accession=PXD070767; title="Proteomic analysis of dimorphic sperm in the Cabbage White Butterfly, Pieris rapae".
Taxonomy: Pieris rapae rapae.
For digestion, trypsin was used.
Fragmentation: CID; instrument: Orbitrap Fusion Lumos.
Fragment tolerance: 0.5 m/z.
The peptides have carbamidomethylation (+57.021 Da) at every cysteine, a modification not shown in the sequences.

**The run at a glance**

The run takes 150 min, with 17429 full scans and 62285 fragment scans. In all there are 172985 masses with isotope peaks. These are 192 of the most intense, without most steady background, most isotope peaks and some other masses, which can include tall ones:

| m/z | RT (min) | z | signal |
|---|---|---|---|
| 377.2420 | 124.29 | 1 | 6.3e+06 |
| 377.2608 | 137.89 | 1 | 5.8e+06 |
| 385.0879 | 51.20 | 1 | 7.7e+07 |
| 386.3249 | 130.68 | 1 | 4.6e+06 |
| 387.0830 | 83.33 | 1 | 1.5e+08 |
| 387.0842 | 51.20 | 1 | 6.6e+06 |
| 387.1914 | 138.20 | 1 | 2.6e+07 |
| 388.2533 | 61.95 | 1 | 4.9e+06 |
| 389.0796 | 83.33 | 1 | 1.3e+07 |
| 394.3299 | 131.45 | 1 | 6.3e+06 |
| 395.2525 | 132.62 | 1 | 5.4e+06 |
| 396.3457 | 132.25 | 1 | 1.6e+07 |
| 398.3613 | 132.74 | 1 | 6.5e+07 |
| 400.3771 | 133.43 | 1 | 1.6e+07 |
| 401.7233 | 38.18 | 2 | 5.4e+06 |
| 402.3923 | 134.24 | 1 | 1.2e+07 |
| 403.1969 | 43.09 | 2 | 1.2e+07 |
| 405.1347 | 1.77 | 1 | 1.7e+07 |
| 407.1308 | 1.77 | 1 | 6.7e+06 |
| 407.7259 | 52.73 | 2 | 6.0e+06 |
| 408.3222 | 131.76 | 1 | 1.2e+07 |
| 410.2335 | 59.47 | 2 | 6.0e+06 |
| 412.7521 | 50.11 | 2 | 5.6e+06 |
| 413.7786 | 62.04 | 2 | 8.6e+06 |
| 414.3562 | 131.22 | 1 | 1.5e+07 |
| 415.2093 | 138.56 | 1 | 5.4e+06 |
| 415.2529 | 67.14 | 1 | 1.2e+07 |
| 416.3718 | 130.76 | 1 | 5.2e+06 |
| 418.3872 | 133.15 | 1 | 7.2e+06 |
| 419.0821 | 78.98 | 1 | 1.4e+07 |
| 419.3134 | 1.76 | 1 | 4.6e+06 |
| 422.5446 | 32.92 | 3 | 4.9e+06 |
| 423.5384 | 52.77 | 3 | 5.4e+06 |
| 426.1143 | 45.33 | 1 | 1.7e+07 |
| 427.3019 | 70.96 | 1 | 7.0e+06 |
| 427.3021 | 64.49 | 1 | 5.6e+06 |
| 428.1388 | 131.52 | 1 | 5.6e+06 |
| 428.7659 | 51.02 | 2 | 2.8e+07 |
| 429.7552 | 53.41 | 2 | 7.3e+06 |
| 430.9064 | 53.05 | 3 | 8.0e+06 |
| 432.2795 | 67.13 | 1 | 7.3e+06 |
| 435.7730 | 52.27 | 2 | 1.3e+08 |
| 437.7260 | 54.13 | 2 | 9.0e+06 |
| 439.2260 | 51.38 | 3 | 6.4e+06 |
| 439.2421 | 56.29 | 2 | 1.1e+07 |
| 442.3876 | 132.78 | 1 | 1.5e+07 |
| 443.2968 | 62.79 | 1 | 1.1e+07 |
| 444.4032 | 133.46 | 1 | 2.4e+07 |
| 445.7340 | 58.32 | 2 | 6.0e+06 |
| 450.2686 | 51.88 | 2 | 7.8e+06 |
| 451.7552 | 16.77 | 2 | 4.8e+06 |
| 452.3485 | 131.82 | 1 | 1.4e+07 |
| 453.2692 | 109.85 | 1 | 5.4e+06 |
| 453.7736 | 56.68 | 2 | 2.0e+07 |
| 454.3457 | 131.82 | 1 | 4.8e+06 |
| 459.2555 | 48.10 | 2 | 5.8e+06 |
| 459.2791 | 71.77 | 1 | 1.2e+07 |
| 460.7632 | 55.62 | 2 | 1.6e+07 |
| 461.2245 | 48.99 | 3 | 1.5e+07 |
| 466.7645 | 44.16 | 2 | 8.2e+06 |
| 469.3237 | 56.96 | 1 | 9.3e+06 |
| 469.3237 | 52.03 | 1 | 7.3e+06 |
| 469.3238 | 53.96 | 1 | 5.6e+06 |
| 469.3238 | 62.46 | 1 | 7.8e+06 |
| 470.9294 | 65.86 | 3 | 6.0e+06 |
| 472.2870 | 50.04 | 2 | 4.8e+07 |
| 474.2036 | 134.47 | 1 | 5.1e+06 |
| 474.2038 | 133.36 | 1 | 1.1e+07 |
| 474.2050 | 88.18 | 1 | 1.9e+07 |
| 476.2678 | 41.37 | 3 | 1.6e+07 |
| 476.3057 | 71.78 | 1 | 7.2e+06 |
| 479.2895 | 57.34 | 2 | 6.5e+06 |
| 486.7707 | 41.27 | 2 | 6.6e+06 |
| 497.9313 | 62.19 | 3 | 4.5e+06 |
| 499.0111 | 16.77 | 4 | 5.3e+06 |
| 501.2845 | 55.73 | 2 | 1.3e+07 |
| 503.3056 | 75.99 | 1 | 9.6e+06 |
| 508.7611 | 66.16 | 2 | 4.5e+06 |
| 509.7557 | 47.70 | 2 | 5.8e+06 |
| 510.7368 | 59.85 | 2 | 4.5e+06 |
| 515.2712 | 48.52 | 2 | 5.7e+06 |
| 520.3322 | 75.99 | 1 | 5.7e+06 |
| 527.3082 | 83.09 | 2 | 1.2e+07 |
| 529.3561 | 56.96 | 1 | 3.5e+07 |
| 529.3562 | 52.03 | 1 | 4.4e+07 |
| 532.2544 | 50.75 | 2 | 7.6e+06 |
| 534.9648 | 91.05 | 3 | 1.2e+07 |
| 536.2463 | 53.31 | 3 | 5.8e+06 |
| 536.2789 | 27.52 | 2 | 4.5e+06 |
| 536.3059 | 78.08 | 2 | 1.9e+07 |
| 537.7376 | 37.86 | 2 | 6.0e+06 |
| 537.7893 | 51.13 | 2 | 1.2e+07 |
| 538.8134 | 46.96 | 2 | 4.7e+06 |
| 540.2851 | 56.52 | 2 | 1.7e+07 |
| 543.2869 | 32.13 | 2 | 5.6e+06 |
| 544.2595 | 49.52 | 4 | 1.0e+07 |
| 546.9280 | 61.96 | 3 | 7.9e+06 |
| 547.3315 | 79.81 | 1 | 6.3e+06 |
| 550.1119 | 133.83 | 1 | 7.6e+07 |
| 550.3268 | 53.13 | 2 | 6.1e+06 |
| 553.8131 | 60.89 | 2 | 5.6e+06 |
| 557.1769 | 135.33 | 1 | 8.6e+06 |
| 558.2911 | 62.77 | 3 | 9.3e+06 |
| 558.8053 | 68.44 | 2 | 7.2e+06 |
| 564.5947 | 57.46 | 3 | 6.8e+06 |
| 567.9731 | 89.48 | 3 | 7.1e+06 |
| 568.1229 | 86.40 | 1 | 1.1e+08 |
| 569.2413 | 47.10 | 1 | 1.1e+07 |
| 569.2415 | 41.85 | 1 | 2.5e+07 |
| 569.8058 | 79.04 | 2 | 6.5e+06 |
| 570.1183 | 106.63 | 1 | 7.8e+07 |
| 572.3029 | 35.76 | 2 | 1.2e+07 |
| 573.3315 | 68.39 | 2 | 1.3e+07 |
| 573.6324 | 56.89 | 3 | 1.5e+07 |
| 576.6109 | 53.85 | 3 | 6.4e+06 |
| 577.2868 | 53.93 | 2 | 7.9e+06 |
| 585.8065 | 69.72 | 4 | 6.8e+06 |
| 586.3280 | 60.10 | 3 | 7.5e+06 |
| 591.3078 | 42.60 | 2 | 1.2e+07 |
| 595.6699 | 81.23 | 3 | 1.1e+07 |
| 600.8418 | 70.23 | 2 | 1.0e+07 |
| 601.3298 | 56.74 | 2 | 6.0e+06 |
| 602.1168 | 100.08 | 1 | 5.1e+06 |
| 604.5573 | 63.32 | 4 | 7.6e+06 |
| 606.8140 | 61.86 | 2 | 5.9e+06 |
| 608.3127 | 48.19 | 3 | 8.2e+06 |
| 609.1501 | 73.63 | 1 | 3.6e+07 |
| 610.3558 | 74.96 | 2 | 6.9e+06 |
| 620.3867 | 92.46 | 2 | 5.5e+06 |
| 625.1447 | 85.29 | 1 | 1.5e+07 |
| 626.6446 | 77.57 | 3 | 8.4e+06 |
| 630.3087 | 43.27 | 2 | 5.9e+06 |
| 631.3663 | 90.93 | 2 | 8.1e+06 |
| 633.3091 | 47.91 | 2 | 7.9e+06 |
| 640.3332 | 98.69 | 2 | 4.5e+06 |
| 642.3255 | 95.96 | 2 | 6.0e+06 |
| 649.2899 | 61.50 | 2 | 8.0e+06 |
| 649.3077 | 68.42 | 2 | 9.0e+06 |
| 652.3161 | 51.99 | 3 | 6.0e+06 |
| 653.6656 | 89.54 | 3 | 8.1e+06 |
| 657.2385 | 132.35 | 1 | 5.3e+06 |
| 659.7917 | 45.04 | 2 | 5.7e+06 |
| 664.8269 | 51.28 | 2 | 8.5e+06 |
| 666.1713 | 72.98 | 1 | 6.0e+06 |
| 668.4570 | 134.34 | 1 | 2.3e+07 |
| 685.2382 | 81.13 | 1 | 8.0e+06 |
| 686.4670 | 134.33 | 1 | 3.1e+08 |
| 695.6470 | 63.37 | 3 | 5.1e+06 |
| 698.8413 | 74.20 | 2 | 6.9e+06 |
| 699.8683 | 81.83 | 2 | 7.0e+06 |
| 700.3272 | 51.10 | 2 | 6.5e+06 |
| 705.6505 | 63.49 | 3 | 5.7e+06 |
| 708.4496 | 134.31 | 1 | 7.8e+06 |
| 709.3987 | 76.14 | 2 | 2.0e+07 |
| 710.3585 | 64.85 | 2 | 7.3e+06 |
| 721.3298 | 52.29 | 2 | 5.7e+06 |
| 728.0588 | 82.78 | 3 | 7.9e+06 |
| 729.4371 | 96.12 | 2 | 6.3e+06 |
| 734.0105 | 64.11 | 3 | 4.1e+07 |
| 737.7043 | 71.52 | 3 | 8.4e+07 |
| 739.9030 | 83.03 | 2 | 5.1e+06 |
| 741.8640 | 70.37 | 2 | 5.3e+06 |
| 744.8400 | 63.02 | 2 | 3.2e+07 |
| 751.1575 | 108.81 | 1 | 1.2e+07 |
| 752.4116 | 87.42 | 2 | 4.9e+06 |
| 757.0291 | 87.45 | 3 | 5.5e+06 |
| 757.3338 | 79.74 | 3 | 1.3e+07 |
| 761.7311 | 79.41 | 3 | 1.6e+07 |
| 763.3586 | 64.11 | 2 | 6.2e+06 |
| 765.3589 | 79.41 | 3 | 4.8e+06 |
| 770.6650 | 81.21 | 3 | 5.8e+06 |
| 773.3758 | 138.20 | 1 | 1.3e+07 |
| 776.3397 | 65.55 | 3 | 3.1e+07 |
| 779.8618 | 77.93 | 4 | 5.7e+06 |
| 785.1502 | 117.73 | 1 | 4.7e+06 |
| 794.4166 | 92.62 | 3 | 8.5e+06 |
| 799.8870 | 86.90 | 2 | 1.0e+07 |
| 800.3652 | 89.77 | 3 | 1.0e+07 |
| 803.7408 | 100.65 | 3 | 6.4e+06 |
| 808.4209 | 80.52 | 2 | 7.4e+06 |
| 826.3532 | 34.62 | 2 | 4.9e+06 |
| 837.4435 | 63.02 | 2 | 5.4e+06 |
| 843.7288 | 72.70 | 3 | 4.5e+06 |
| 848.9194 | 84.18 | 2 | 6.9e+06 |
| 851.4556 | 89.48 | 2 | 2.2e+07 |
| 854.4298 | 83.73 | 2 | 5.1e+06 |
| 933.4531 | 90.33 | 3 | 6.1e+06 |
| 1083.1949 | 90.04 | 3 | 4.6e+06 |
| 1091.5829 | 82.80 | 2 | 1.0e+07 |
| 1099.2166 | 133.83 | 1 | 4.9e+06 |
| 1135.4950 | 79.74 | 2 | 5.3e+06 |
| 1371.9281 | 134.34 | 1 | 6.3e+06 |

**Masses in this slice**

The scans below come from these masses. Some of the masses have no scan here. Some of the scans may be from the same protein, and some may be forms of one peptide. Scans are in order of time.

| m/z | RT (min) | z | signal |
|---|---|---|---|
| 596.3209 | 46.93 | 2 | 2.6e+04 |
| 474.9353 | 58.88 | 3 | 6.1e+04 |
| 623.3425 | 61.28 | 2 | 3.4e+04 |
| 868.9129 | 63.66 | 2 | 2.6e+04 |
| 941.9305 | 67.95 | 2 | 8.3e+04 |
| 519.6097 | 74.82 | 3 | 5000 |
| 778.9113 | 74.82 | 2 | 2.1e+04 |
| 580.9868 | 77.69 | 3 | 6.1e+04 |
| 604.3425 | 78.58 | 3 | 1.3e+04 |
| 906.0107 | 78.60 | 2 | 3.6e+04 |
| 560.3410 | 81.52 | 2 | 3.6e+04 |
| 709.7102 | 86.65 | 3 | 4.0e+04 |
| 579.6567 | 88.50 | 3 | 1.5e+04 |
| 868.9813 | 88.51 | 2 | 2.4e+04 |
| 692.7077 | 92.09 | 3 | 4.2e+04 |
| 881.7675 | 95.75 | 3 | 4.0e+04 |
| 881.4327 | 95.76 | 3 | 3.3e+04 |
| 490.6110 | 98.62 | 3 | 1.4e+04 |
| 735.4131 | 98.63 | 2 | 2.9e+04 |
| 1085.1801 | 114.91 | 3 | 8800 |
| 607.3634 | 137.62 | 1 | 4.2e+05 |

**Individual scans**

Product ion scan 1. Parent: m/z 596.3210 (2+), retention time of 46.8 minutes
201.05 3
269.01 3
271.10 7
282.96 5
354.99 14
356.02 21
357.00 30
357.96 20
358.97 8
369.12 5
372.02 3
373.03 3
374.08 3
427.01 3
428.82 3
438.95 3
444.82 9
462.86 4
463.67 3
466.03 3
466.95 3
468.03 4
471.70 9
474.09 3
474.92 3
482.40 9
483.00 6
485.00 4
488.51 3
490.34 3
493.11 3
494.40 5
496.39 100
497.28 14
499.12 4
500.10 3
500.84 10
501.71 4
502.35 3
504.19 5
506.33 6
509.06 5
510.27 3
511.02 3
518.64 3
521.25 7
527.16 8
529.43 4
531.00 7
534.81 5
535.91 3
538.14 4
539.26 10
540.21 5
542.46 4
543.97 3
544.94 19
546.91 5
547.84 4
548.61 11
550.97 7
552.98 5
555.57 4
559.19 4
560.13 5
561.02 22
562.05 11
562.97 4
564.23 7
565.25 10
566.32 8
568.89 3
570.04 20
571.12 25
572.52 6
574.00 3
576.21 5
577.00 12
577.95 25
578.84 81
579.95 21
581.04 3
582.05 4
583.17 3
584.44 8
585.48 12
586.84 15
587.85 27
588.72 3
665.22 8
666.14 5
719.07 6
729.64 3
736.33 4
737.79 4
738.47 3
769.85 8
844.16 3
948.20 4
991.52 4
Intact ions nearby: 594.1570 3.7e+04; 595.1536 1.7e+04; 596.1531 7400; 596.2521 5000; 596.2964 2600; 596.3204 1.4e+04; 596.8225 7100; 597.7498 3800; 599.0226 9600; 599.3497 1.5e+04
Possible identities: {"AEPASAPNPLPK": "very high, 98%"}
From: Ancestral coatomer element 1 Sec16/Sec31 domain-containing protein (PIBRA_LOCUS6536, A0A9P0TCW8, Pieris brassicae)
Matched peaks: b2 = 201.05, y3 = 357.00, b4 = 369.12, y10^2 = 496.39, b6 = 527.16, y11^2 = 561.02, y6 = 665.22, b8 = 738.47, y10 = 991.52

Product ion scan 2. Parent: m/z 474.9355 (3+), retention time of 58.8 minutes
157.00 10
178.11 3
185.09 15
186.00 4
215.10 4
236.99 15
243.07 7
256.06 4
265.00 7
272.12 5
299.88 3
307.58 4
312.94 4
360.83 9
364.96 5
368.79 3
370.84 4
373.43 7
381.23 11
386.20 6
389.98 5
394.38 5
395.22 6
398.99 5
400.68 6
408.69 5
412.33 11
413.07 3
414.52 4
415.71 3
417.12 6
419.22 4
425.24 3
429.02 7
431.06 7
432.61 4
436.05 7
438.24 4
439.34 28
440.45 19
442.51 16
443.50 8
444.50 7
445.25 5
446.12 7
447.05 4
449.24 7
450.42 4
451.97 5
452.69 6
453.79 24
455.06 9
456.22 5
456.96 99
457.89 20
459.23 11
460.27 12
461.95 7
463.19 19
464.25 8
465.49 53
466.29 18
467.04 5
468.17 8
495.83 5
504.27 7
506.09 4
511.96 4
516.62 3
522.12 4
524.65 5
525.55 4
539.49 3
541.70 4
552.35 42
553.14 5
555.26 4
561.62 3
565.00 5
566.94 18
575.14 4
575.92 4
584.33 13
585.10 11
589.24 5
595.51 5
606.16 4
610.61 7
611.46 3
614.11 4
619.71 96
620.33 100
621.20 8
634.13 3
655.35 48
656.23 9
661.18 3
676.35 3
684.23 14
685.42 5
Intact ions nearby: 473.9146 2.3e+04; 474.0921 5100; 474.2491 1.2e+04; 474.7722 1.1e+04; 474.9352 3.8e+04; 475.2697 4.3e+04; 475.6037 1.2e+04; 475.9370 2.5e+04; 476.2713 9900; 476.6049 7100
Possible identities: {"LAASPLVTLEGHSK": "very low, 35%"}
From: Ancestral coatomer element 1 Sec16/Sec31 domain-containing protein (PIBRA_LOCUS6536, A0A9P0TCW8, Pieris brassicae), if the peptide is right
Matched peaks: a2 = 157.00, b2 = 185.09, y11^2 = 584.33, y12^2 = 620.33, y13^2 = 655.35

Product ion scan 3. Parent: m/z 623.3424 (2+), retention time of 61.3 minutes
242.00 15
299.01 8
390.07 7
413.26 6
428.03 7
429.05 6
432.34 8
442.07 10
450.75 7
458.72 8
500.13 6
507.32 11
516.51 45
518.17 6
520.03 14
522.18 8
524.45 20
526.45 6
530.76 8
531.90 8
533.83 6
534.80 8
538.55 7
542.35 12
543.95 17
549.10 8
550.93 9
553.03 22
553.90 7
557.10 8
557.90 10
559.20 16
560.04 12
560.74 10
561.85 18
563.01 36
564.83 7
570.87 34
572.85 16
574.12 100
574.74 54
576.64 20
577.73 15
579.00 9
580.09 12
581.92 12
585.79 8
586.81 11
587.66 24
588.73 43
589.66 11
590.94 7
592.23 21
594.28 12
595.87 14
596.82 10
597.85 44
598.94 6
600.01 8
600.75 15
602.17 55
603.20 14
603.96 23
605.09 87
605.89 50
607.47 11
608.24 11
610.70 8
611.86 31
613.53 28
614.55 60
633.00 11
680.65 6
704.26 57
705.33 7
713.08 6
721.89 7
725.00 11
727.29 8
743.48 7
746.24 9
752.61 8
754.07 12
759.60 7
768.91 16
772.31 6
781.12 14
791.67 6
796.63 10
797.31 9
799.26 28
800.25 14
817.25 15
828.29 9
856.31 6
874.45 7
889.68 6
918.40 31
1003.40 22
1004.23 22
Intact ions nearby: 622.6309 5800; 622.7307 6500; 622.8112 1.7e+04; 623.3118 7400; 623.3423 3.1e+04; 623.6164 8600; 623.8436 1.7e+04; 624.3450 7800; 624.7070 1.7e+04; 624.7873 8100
Possible identities: {"TLLTLADQQSR": "very high, 99%"}
From: a variant or close relative of Ancestral coatomer element 1 Sec16/Sec31 domain-containing protein (PIBRA_LOCUS6536, A0A9P0TCW8, Pieris brassicae)
Matched peaks: y3 = 390.07, y4-H2O = 500.13, y9^2 = 516.51, y4 = 518.17, b5 = 542.35, y10^2 = 572.85, p-H2O^2 = 614.55, y6 = 704.26, y6 iso1 = 705.33, y7 = 817.25, b8 = 856.31, y8 = 918.40

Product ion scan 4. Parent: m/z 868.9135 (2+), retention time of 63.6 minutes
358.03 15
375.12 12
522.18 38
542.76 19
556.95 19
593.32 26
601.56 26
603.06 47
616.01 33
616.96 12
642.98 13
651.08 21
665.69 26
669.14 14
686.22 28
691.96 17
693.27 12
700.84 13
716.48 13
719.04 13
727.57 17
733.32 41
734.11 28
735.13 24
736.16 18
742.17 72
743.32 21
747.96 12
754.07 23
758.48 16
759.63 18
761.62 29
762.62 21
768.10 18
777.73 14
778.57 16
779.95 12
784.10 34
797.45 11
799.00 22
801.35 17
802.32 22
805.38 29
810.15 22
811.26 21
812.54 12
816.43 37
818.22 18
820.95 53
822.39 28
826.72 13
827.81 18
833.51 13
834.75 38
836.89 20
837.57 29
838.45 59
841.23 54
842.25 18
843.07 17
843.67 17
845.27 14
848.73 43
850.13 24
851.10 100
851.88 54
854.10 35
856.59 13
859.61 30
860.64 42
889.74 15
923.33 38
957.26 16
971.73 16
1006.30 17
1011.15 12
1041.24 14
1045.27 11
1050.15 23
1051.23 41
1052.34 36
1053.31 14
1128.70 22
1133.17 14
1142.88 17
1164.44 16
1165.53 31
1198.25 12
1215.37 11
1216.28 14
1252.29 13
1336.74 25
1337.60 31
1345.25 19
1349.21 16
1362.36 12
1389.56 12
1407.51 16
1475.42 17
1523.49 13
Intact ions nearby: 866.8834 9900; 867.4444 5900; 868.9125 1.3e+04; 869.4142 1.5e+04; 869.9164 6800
Possible identities: {"SQNAGDIQNDTAFLSR": "very high, 99%"}
From: Ancestral coatomer element 1 Sec16/Sec31 domain-containing protein (PIBRA_LOCUS6536, A0A9P0TCW8, Pieris brassicae)
Matched peaks: y3 = 375.12, y4 = 522.18, y5 = 593.32, b7-NH3 = 669.14, b7 = 686.22, p-NH3^2 = 860.64, y8 = 923.33, y9 = 1051.23, y10 = 1164.44, b12 = 1215.37, y12 = 1336.74, b13 = 1362.36, y13 = 1407.51, b14 = 1475.42

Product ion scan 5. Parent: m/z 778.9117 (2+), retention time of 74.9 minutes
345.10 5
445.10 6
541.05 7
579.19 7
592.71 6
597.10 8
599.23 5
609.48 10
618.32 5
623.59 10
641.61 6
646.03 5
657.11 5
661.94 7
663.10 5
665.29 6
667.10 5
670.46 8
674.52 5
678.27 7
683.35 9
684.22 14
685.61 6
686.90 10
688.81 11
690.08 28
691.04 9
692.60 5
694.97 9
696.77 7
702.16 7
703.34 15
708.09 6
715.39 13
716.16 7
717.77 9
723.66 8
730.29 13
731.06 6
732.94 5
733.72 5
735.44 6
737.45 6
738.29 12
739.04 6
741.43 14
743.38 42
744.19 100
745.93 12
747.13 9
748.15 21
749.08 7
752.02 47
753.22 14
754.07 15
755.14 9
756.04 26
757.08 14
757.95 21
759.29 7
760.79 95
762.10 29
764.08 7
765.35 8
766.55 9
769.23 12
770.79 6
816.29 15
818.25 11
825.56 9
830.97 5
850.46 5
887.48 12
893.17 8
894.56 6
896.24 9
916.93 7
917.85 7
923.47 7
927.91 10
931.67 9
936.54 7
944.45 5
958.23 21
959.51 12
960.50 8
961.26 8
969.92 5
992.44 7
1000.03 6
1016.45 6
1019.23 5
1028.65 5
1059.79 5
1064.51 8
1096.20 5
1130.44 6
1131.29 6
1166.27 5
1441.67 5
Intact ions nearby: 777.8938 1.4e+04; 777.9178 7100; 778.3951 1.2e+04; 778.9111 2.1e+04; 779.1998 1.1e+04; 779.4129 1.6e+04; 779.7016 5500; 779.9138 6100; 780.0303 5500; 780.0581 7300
Possible identities: {"LAELNEALEEANIK": "high, 90%"}
From: AAA+ ATPase domain-containing protein (PIBRA_LOCUS7208, A0A9P0XD93, Pieris brassicae)
Matched peaks: y4 = 445.10, b6 = 670.46, y12^2 = 686.90, y6 = 703.34, b7 = 741.43, y7 = 816.29, y8 = 887.48, y9 = 1016.45, y10 = 1130.44

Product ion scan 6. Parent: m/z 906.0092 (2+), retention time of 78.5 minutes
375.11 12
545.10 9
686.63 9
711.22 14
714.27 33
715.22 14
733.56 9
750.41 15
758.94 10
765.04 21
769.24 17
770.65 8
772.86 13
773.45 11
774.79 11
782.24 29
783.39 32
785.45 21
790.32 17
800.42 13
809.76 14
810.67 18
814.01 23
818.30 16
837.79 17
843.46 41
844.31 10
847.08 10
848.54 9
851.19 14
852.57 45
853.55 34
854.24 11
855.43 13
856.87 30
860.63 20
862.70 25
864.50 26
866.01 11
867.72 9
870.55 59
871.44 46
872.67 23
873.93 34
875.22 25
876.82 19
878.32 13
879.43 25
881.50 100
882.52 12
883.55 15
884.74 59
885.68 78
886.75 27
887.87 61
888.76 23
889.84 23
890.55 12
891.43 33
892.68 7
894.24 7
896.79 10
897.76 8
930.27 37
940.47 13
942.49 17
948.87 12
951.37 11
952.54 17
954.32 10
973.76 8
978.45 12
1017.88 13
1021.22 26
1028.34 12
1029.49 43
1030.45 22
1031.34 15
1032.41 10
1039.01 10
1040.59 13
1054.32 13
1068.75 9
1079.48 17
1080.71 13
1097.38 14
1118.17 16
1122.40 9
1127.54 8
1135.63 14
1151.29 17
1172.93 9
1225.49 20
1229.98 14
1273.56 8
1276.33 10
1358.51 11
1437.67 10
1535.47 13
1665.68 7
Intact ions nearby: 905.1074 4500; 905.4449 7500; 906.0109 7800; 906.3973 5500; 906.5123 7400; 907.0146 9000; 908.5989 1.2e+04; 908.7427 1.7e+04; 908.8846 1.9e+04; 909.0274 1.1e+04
Possible identities: {"LVQITQVVSEPELVEK": "high, 90%"}
From: Ancestral coatomer element 1 Sec16/Sec31 domain-containing protein (PIBRA_LOCUS6536, A0A9P0TCW8, Pieris brassicae)
Matched peaks: y3 = 375.11, y6 = 714.27, y6 iso1 = 715.22, b7 = 782.24, y7 = 843.46, y7 iso1 = 844.31, b8-NH3 = 864.50, b8 = 881.50, b8 iso1 = 882.52, p-H2O^2 = 896.79, y8 = 930.27, b9-NH3 = 951.37, y9 = 1029.49, y9 iso1 = 1030.45, b10-H2O = 1079.48, b10 = 1097.38

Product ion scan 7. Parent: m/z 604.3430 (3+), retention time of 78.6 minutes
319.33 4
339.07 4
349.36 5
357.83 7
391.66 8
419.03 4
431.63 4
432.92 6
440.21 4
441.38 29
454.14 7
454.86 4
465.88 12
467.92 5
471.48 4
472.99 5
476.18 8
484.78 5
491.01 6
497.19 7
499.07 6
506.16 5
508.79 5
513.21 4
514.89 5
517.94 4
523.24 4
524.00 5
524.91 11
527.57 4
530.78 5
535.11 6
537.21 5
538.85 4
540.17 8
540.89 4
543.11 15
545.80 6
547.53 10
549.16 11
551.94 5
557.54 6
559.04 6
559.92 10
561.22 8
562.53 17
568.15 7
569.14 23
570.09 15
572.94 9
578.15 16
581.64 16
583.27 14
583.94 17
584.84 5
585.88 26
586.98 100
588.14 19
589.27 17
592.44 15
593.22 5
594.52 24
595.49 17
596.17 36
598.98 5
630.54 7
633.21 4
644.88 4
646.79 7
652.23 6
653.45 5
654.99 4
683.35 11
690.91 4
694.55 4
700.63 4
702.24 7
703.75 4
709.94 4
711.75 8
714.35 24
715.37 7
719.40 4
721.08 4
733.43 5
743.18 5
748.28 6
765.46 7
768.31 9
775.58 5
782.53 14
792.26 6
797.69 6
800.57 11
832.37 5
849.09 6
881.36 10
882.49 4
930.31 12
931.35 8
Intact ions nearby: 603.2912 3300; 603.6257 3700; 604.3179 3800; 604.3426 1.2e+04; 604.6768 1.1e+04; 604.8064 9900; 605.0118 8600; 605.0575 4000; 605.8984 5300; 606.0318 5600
The same neutral mass as scan 6, in a different charge state and at about the same time. The peaks in common include scan 6's b7, b8, y6 and y8.
Possible identities: {"LVQITQVVSEPELVEK": "high, 90%"}
From: Ancestral coatomer element 1 Sec16/Sec31 domain-containing protein (PIBRA_LOCUS6536, A0A9P0TCW8, Pieris brassicae)
Matched peaks: b8^2 = 441.38, y8^2 = 465.88, b10^2 = 549.16, b6 = 683.35, y6 = 714.35, y6 iso1 = 715.37, b14^2 = 768.31, b7 = 782.53, b8 = 881.36, b8 iso1 = 882.49, y8 = 930.31, y8 iso1 = 931.35

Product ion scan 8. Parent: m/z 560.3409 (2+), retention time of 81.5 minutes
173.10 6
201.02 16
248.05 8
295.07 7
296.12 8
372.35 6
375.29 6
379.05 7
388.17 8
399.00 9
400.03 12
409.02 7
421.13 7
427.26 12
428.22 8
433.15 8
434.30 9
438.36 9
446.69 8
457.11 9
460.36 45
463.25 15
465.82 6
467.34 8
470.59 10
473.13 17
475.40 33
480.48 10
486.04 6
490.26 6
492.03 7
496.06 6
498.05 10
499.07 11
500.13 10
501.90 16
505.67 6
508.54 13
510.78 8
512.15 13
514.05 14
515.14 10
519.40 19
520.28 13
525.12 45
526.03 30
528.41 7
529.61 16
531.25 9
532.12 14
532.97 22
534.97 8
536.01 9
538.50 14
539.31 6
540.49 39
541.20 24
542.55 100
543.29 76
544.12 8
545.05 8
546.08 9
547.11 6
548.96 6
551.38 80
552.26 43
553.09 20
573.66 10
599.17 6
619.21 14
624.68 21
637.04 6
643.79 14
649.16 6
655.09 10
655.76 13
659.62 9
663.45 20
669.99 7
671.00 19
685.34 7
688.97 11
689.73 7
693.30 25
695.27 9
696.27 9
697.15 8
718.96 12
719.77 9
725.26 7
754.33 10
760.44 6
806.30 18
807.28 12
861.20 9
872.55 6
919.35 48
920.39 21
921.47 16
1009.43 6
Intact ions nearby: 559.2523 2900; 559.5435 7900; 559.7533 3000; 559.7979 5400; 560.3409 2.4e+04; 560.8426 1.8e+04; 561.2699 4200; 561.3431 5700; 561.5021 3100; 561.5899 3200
Possible identities: {"VTLINFALTK": "very high, 98%"}
From: AAA+ ATPase domain-containing protein (PIBRA_LOCUS7208, A0A9P0XD93, Pieris brassicae)
Matched peaks: a2 = 173.10, b2 = 201.02, y2 = 248.05, b3-H2O = 296.12, b4 = 427.26, y8^2 = 460.36, y9^2 = 510.78, b5 = 541.20, p-H2O^2 = 551.38, y6 = 693.30, y7 = 806.30, y7 iso1 = 807.28, b8 = 872.55, y8 = 919.35, y8 iso1 = 920.39

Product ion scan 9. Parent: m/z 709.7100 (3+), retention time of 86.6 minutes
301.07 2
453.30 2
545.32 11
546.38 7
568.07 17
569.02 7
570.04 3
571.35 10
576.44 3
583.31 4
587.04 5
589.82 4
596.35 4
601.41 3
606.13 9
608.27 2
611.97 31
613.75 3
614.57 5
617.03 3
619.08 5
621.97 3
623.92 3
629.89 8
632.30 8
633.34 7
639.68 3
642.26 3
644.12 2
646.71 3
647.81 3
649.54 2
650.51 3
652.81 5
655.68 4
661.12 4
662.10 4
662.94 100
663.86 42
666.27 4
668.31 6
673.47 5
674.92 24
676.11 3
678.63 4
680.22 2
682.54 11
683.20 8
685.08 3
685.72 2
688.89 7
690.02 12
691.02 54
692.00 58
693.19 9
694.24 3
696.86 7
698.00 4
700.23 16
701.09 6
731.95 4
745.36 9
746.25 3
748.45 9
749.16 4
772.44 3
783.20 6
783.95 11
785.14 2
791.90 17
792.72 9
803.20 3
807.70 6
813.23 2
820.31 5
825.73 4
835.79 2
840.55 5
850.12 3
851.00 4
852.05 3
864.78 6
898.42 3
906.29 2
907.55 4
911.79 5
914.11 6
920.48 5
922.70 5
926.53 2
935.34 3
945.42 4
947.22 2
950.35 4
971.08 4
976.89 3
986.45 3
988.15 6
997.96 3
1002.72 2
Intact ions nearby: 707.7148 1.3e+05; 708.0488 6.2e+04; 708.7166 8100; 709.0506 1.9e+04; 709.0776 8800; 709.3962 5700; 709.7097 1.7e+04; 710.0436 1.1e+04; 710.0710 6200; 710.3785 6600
Possible identities: {"YHLNANASDPVSLLSGSLLR": "very high, 99%"}
From: Ancestral coatomer element 1 Sec16/Sec31 domain-containing protein (PIBRA_LOCUS6536, A0A9P0TCW8, Pieris brassicae)
Matched peaks: b2 = 301.07, y5 = 545.32, y11^2 = 571.35, y6 = 632.30, b13-H2O^2 or b13-NH3^2 = 683.20, b13^2 = 692.00, y7 = 745.36, y7 iso1 = 746.25, b14^2 = 748.45, y9 = 945.42, b9 = 986.45

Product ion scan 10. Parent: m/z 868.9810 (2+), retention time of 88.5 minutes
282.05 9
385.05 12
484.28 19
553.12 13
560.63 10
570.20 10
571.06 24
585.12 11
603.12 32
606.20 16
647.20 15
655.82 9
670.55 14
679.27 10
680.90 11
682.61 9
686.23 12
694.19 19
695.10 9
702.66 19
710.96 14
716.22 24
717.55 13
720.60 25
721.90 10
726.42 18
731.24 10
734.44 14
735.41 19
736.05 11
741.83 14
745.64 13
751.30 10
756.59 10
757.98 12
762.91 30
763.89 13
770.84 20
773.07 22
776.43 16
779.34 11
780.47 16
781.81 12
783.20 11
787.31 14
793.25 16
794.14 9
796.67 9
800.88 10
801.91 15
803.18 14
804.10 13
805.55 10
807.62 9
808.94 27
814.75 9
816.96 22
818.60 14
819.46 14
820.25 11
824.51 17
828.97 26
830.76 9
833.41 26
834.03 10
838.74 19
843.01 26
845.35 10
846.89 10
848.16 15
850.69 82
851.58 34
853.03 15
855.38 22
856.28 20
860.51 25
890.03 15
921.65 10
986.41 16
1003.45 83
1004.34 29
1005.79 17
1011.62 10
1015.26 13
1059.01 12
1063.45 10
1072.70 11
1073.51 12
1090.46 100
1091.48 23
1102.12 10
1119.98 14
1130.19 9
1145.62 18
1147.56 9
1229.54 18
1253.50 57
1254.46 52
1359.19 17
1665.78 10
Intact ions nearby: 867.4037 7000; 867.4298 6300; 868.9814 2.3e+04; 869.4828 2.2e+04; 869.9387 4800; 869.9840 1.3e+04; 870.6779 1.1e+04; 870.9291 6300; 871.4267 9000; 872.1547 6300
Possible identities: {"VLTAVYSPLVQYVER": "very high, 98%"}
From: AAA+ ATPase domain-containing protein (PIBRA_LOCUS7208, A0A9P0XD93, Pieris brassicae)
Matched peaks: b4 = 385.05, b5 = 484.28, b6 = 647.20, y5 = 694.19, y5 iso1 = 695.10, b7-H2O = 716.22, b7 = 734.44, y13^2 = 762.91, y6 = 793.25, y6 iso1 = 794.14, y14^2 = 819.46, y8-NH3 = 986.41, y8 = 1003.45, y8 iso1 = 1004.34, y9 = 1090.46, y9 iso1 = 1091.48, y10 = 1253.50, y10 iso1 = 1254.46

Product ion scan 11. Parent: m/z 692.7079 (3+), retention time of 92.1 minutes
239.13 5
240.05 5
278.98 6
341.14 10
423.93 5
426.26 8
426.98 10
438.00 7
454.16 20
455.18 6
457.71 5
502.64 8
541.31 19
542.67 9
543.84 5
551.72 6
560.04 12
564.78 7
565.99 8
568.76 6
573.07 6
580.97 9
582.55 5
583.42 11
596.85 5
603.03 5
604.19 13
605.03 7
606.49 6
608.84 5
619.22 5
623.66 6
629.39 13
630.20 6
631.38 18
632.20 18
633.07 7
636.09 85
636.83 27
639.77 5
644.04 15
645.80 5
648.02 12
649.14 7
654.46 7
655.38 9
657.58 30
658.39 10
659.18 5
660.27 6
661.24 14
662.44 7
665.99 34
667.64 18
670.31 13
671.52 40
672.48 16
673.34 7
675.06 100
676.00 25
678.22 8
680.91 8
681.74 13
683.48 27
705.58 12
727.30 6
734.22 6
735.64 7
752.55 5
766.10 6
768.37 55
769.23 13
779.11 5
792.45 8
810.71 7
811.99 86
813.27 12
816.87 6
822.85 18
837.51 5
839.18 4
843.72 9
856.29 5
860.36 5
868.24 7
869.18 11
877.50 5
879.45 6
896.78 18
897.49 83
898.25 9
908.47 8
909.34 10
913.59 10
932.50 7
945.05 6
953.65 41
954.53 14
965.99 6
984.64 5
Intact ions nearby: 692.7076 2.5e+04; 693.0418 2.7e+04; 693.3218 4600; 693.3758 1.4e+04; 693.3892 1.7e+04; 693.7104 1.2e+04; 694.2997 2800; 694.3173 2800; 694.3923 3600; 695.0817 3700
Possible identities: {"GILGLSWSPHDPDLLLSAGK": "high, 90%"}
From: Ancestral coatomer element 1 Sec16/Sec31 domain-containing protein (PIBRA_LOCUS6536, A0A9P0TCW8, Pieris brassicae)
Matched peaks: b4 = 341.14, b5 = 454.16, b5 iso1 = 455.18, b6 = 541.31, y11^2 = 583.42, y12^2 = 632.20, y18^3 = 636.09, y13^2 = 675.06, y7-H2O = 683.48, b7 = 727.30, y14^2 = 768.37, b15-H2O^2 = 792.45, y15^2 = 811.99, y9 = 913.59, y18^2 = 953.65

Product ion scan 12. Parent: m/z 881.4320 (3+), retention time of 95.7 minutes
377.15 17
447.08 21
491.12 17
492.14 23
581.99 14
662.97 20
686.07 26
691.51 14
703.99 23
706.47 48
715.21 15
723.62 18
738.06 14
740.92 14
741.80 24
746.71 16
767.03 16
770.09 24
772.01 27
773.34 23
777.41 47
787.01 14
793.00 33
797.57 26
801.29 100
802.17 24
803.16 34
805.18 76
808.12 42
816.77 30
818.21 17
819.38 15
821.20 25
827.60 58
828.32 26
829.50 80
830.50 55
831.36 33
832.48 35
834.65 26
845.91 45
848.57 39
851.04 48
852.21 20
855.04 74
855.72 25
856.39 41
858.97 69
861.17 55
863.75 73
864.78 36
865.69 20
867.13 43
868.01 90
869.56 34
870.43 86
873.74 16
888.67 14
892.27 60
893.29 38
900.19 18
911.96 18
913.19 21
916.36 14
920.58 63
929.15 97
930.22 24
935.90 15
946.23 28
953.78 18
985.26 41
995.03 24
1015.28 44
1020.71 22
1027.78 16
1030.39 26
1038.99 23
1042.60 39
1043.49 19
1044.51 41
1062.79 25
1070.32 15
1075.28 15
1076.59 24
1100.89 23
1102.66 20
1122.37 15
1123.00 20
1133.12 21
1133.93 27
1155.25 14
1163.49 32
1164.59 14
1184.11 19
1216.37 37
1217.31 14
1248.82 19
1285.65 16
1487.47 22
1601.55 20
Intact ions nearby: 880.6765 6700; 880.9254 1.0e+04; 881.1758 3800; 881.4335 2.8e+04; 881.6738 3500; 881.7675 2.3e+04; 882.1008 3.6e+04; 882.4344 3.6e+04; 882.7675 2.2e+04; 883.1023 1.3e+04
Possible identities: {"IVWSGAGTIVGGCDGGLLQFYNTEK": "very high, 99%"}
From: Ancestral coatomer element 1 Sec16/Sec31 domain-containing protein (PIBRA_LOCUS6536, A0A9P0TCW8, Pieris brassicae)
Matched peaks: y3 = 377.15, y4 = 491.12, y13^2 = 773.34, y6 or y14^2 = 801.29, b18-H2O^2 = 848.57, y7 = 929.15, y7 iso1 = 930.22, y17^2 = 935.90, b20^2 = 995.03, y19^2 = 1015.28, y8 = 1042.60, y8 iso1 = 1043.49, b21^2 = 1076.59, y22^2 = 1123.00, b23^2 = 1184.11, b24^2 = 1248.82, b16 = 1487.47, y14 = 1601.55

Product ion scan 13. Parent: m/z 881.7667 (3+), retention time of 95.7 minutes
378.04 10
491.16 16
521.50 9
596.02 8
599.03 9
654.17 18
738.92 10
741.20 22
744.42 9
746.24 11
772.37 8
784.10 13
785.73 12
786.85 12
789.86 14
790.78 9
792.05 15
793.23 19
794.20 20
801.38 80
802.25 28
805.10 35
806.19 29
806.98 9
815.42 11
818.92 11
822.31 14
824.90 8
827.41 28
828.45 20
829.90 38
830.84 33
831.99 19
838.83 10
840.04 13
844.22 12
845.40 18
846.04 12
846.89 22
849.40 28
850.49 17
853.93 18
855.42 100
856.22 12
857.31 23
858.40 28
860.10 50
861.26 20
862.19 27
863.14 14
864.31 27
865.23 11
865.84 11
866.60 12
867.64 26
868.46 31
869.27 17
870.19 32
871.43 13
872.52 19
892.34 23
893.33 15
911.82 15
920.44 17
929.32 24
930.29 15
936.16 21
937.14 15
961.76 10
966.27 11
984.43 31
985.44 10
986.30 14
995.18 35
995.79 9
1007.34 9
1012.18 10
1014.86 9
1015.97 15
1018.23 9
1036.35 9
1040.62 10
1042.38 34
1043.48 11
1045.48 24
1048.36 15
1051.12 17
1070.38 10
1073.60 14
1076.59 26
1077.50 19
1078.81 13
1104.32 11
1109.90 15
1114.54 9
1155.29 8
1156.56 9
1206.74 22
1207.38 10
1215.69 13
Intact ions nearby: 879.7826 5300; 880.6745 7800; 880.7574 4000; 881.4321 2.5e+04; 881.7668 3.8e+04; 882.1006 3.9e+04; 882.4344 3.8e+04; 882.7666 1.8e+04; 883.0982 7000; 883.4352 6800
Possible identities: {"IVWSGAGTIVGGCDGGLLQFYNTEK isolated at M+1": "very high, 99%"}
From: Ancestral coatomer element 1 Sec16/Sec31 domain-containing protein (PIBRA_LOCUS6536, A0A9P0TCW8, Pieris brassicae)
Matched peaks: y4 = 491.16, y5 = 654.17, b8 = 772.37, y6 or y14^2 = 801.38, y15^2 = 829.90, b18^2 or a9 = 857.31, y7 = 929.32, y7 iso1 = 930.29, y17^2 = 936.16, b10 = 984.43, b10 iso1 = 985.44, b20^2 = 995.18, y19^2 = 1014.86, y8 = 1042.38, y8 iso1 = 1043.48, b21^2 = 1076.59, y23^2 = 1215.69

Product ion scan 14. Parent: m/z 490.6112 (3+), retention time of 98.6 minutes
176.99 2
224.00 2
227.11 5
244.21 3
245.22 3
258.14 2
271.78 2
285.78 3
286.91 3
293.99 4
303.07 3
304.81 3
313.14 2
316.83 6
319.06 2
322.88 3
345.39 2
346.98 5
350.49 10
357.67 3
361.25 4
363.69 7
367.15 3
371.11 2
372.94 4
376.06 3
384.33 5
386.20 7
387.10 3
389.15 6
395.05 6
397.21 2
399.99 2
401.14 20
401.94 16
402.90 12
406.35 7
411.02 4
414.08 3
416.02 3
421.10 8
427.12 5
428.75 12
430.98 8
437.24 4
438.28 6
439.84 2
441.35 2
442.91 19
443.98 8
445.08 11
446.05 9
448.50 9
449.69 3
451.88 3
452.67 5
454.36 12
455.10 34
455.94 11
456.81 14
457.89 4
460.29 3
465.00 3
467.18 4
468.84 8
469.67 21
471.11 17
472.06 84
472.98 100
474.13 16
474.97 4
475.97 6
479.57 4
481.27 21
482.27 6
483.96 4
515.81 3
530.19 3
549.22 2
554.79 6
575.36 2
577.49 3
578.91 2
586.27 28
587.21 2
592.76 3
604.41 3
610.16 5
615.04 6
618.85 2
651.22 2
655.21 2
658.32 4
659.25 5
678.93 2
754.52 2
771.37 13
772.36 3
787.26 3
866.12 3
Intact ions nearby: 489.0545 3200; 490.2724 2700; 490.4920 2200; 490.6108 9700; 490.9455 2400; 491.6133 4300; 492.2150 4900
Possible identities: {"DGLEDQLLGIVVAK": "high, 90%"}
From: AAA+ ATPase domain-containing protein (PIBRA_LOCUS7208, A0A9P0XD93, Pieris brassicae)
Matched peaks: y7^2 = 350.49, b8^2 = 442.91, y9^2 or b9^2 = 471.11, b5 = 530.19, y6 = 586.27, y6 iso1 = 587.21, b6 = 658.32, b7 = 771.37, b7 iso1 = 772.36

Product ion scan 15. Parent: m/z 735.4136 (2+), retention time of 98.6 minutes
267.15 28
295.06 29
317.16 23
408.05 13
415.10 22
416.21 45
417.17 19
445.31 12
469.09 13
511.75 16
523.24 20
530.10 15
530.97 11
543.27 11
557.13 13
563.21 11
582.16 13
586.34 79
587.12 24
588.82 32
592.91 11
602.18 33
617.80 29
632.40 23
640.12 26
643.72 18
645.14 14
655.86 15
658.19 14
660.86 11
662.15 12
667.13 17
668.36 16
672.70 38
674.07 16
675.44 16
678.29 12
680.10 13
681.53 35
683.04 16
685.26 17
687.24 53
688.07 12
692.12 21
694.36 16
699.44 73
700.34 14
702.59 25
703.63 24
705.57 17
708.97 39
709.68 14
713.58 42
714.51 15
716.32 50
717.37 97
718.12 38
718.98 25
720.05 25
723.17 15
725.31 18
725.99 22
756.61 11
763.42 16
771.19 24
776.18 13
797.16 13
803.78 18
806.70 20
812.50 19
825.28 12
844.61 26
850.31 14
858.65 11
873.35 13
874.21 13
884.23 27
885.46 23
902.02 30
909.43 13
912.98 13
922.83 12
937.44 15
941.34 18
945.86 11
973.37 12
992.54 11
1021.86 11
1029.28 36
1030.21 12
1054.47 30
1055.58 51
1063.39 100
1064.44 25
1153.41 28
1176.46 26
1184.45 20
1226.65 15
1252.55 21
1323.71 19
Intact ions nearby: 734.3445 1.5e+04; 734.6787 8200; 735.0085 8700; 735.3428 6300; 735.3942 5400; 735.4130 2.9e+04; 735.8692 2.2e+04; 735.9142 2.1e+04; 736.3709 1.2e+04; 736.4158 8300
Same neutral mass as scan 14, at another charge and at about the same time. Shared peaks include that scan's b5, b6, b7 and y6.
Possible identities: {"DGLEDQLLGIVVAK": "very high, 99%"}
From: AAA+ ATPase domain-containing protein (PIBRA_LOCUS7208, A0A9P0XD93, Pieris brassicae)
Matched peaks: y3 = 317.16, b4 = 415.10, y4 = 416.21, b5 = 530.10, y6 = 586.34, y11^2 = 592.91, b6-H2O = 640.12, b6 = 658.19, y7 = 699.44, y7 iso1 = 700.34, b7 = 771.19, y8 = 812.50, b9 = 941.34, b10 = 1054.47, y10 = 1055.58, b12 = 1252.55, b13 = 1323.71

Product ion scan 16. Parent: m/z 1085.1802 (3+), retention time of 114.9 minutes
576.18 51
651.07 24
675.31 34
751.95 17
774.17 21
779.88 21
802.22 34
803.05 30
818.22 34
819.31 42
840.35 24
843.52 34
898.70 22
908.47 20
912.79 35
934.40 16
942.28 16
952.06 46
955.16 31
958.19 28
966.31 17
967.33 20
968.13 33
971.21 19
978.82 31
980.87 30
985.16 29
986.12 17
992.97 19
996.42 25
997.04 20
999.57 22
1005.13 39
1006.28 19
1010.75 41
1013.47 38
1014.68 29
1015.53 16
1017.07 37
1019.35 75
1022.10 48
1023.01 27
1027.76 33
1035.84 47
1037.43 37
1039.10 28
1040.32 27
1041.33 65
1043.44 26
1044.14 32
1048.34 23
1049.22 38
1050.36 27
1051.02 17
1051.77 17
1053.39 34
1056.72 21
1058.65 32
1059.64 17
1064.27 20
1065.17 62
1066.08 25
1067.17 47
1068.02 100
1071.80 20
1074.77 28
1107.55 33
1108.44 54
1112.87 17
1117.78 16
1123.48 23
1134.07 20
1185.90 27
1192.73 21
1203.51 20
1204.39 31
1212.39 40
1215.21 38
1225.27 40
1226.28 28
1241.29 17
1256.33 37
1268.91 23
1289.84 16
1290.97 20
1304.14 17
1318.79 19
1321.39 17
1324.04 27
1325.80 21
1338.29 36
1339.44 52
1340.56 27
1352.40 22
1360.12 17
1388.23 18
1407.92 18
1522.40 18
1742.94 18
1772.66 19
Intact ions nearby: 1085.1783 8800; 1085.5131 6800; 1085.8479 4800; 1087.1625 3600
Possible identities: {"YFQGIDSEITAILENEYFNCAVVCQLR isolated at M+1": "low, 50%", "YFQGIDSEITAILEN[+0.9840]EYFNCAVVCQLR": "very low, 10%"}
The extra dalton could be deamidation or an isotope peak.
From: AAA+ ATPase domain-containing protein (PIBRA_LOCUS7208, A0A9P0XD93, Pieris brassicae), if the peptide is right
Matched peaks (top candidate): y4 = 576.18, y5 = 675.31, y6 = 774.17, y12^2 = 779.88, b16^2 = 912.79, y15^2 = 958.19, y8 = 1005.13, y8 iso1 = 1006.28, b9 = 1053.39, b18^2 = 1067.17, b20^2 = 1204.39, b11 = 1225.27, b11 iso1 = 1226.28, b12-NH3 = 1321.39, b12 = 1338.29, b23^2 = 1339.44, y24^2 = 1407.92

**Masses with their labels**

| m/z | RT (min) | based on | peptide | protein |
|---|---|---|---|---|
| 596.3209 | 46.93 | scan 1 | AEPASAPNPLPK | Ancestral coatomer element 1 Sec16/Sec31 domain-containing protein (A0A9P0TCW8) |
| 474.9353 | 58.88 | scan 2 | LAASPLVTLEGHSK (only a guess) | Ancestral coatomer element 1 Sec16/Sec31 domain-containing protein (A0A9P0TCW8), if the peptide is right |
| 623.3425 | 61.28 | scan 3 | TLLTLADQQSR | a variant or close relative of Ancestral coatomer element 1 Sec16/Sec31 domain-containing protein (A0A9P0TCW8) |
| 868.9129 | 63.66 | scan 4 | SQNAGDIQNDTAFLSR | Ancestral coatomer element 1 Sec16/Sec31 domain-containing protein (A0A9P0TCW8) |
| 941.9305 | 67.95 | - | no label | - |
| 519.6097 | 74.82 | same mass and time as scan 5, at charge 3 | LAELNEALEEANIK | AAA+ ATPase domain-containing protein (A0A9P0XD93) |
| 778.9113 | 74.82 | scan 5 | LAELNEALEEANIK | AAA+ ATPase domain-containing protein (A0A9P0XD93) |
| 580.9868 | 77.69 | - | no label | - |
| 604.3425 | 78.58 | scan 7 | LVQITQVVSEPELVEK | Ancestral coatomer element 1 Sec16/Sec31 domain-containing protein (A0A9P0TCW8) |
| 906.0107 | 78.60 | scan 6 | LVQITQVVSEPELVEK | Ancestral coatomer element 1 Sec16/Sec31 domain-containing protein (A0A9P0TCW8) |
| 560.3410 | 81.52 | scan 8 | VTLINFALTK | AAA+ ATPase domain-containing protein (A0A9P0XD93) |
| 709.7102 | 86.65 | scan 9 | YHLNANASDPVSLLSGSLLR | Ancestral coatomer element 1 Sec16/Sec31 domain-containing protein (A0A9P0TCW8) |
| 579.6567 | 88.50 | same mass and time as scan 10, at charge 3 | VLTAVYSPLVQYVER | AAA+ ATPase domain-containing protein (A0A9P0XD93) |
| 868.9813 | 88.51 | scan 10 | VLTAVYSPLVQYVER | AAA+ ATPase domain-containing protein (A0A9P0XD93) |
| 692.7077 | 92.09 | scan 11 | GILGLSWSPHDPDLLLSAGK | Ancestral coatomer element 1 Sec16/Sec31 domain-containing protein (A0A9P0TCW8) |
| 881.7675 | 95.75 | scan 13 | IVWSGAGTIVGGCDGGLLQFYNTEK isolated at M+1 | Ancestral coatomer element 1 Sec16/Sec31 domain-containing protein (A0A9P0TCW8) |
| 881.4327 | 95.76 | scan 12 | IVWSGAGTIVGGCDGGLLQFYNTEK | Ancestral coatomer element 1 Sec16/Sec31 domain-containing protein (A0A9P0TCW8) |
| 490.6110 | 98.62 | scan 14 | DGLEDQLLGIVVAK | AAA+ ATPase domain-containing protein (A0A9P0XD93) |
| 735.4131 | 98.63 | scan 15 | DGLEDQLLGIVVAK | AAA+ ATPase domain-containing protein (A0A9P0XD93) |
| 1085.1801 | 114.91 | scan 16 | YFQGIDSEITAILENEYFNCAVVCQLR isolated at M+1 (only a guess) | AAA+ ATPase domain-containing protein (A0A9P0XD93), if the peptide is right |
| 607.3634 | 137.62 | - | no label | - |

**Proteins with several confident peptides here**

- Scans 1, 3, 4, 6, 7, 9, 11, 12 and 13: 7 peptides of Ancestral coatomer element 1 Sec16/Sec31 domain-containing protein (PIBRA_LOCUS6536, A0A9P0TCW8, Pieris brassicae) or of its close relatives. Scan 2 may belong here too.
- Scans 5, 8, 10, 14 and 15: 4 peptides of AAA+ ATPase domain-containing protein (PIBRA_LOCUS7208, A0A9P0XD93, Pieris brassicae). These scans cover residues 380-394, 2753-2766 and 3006-3029 of its 3933 residues. Scan 16 may belong here too.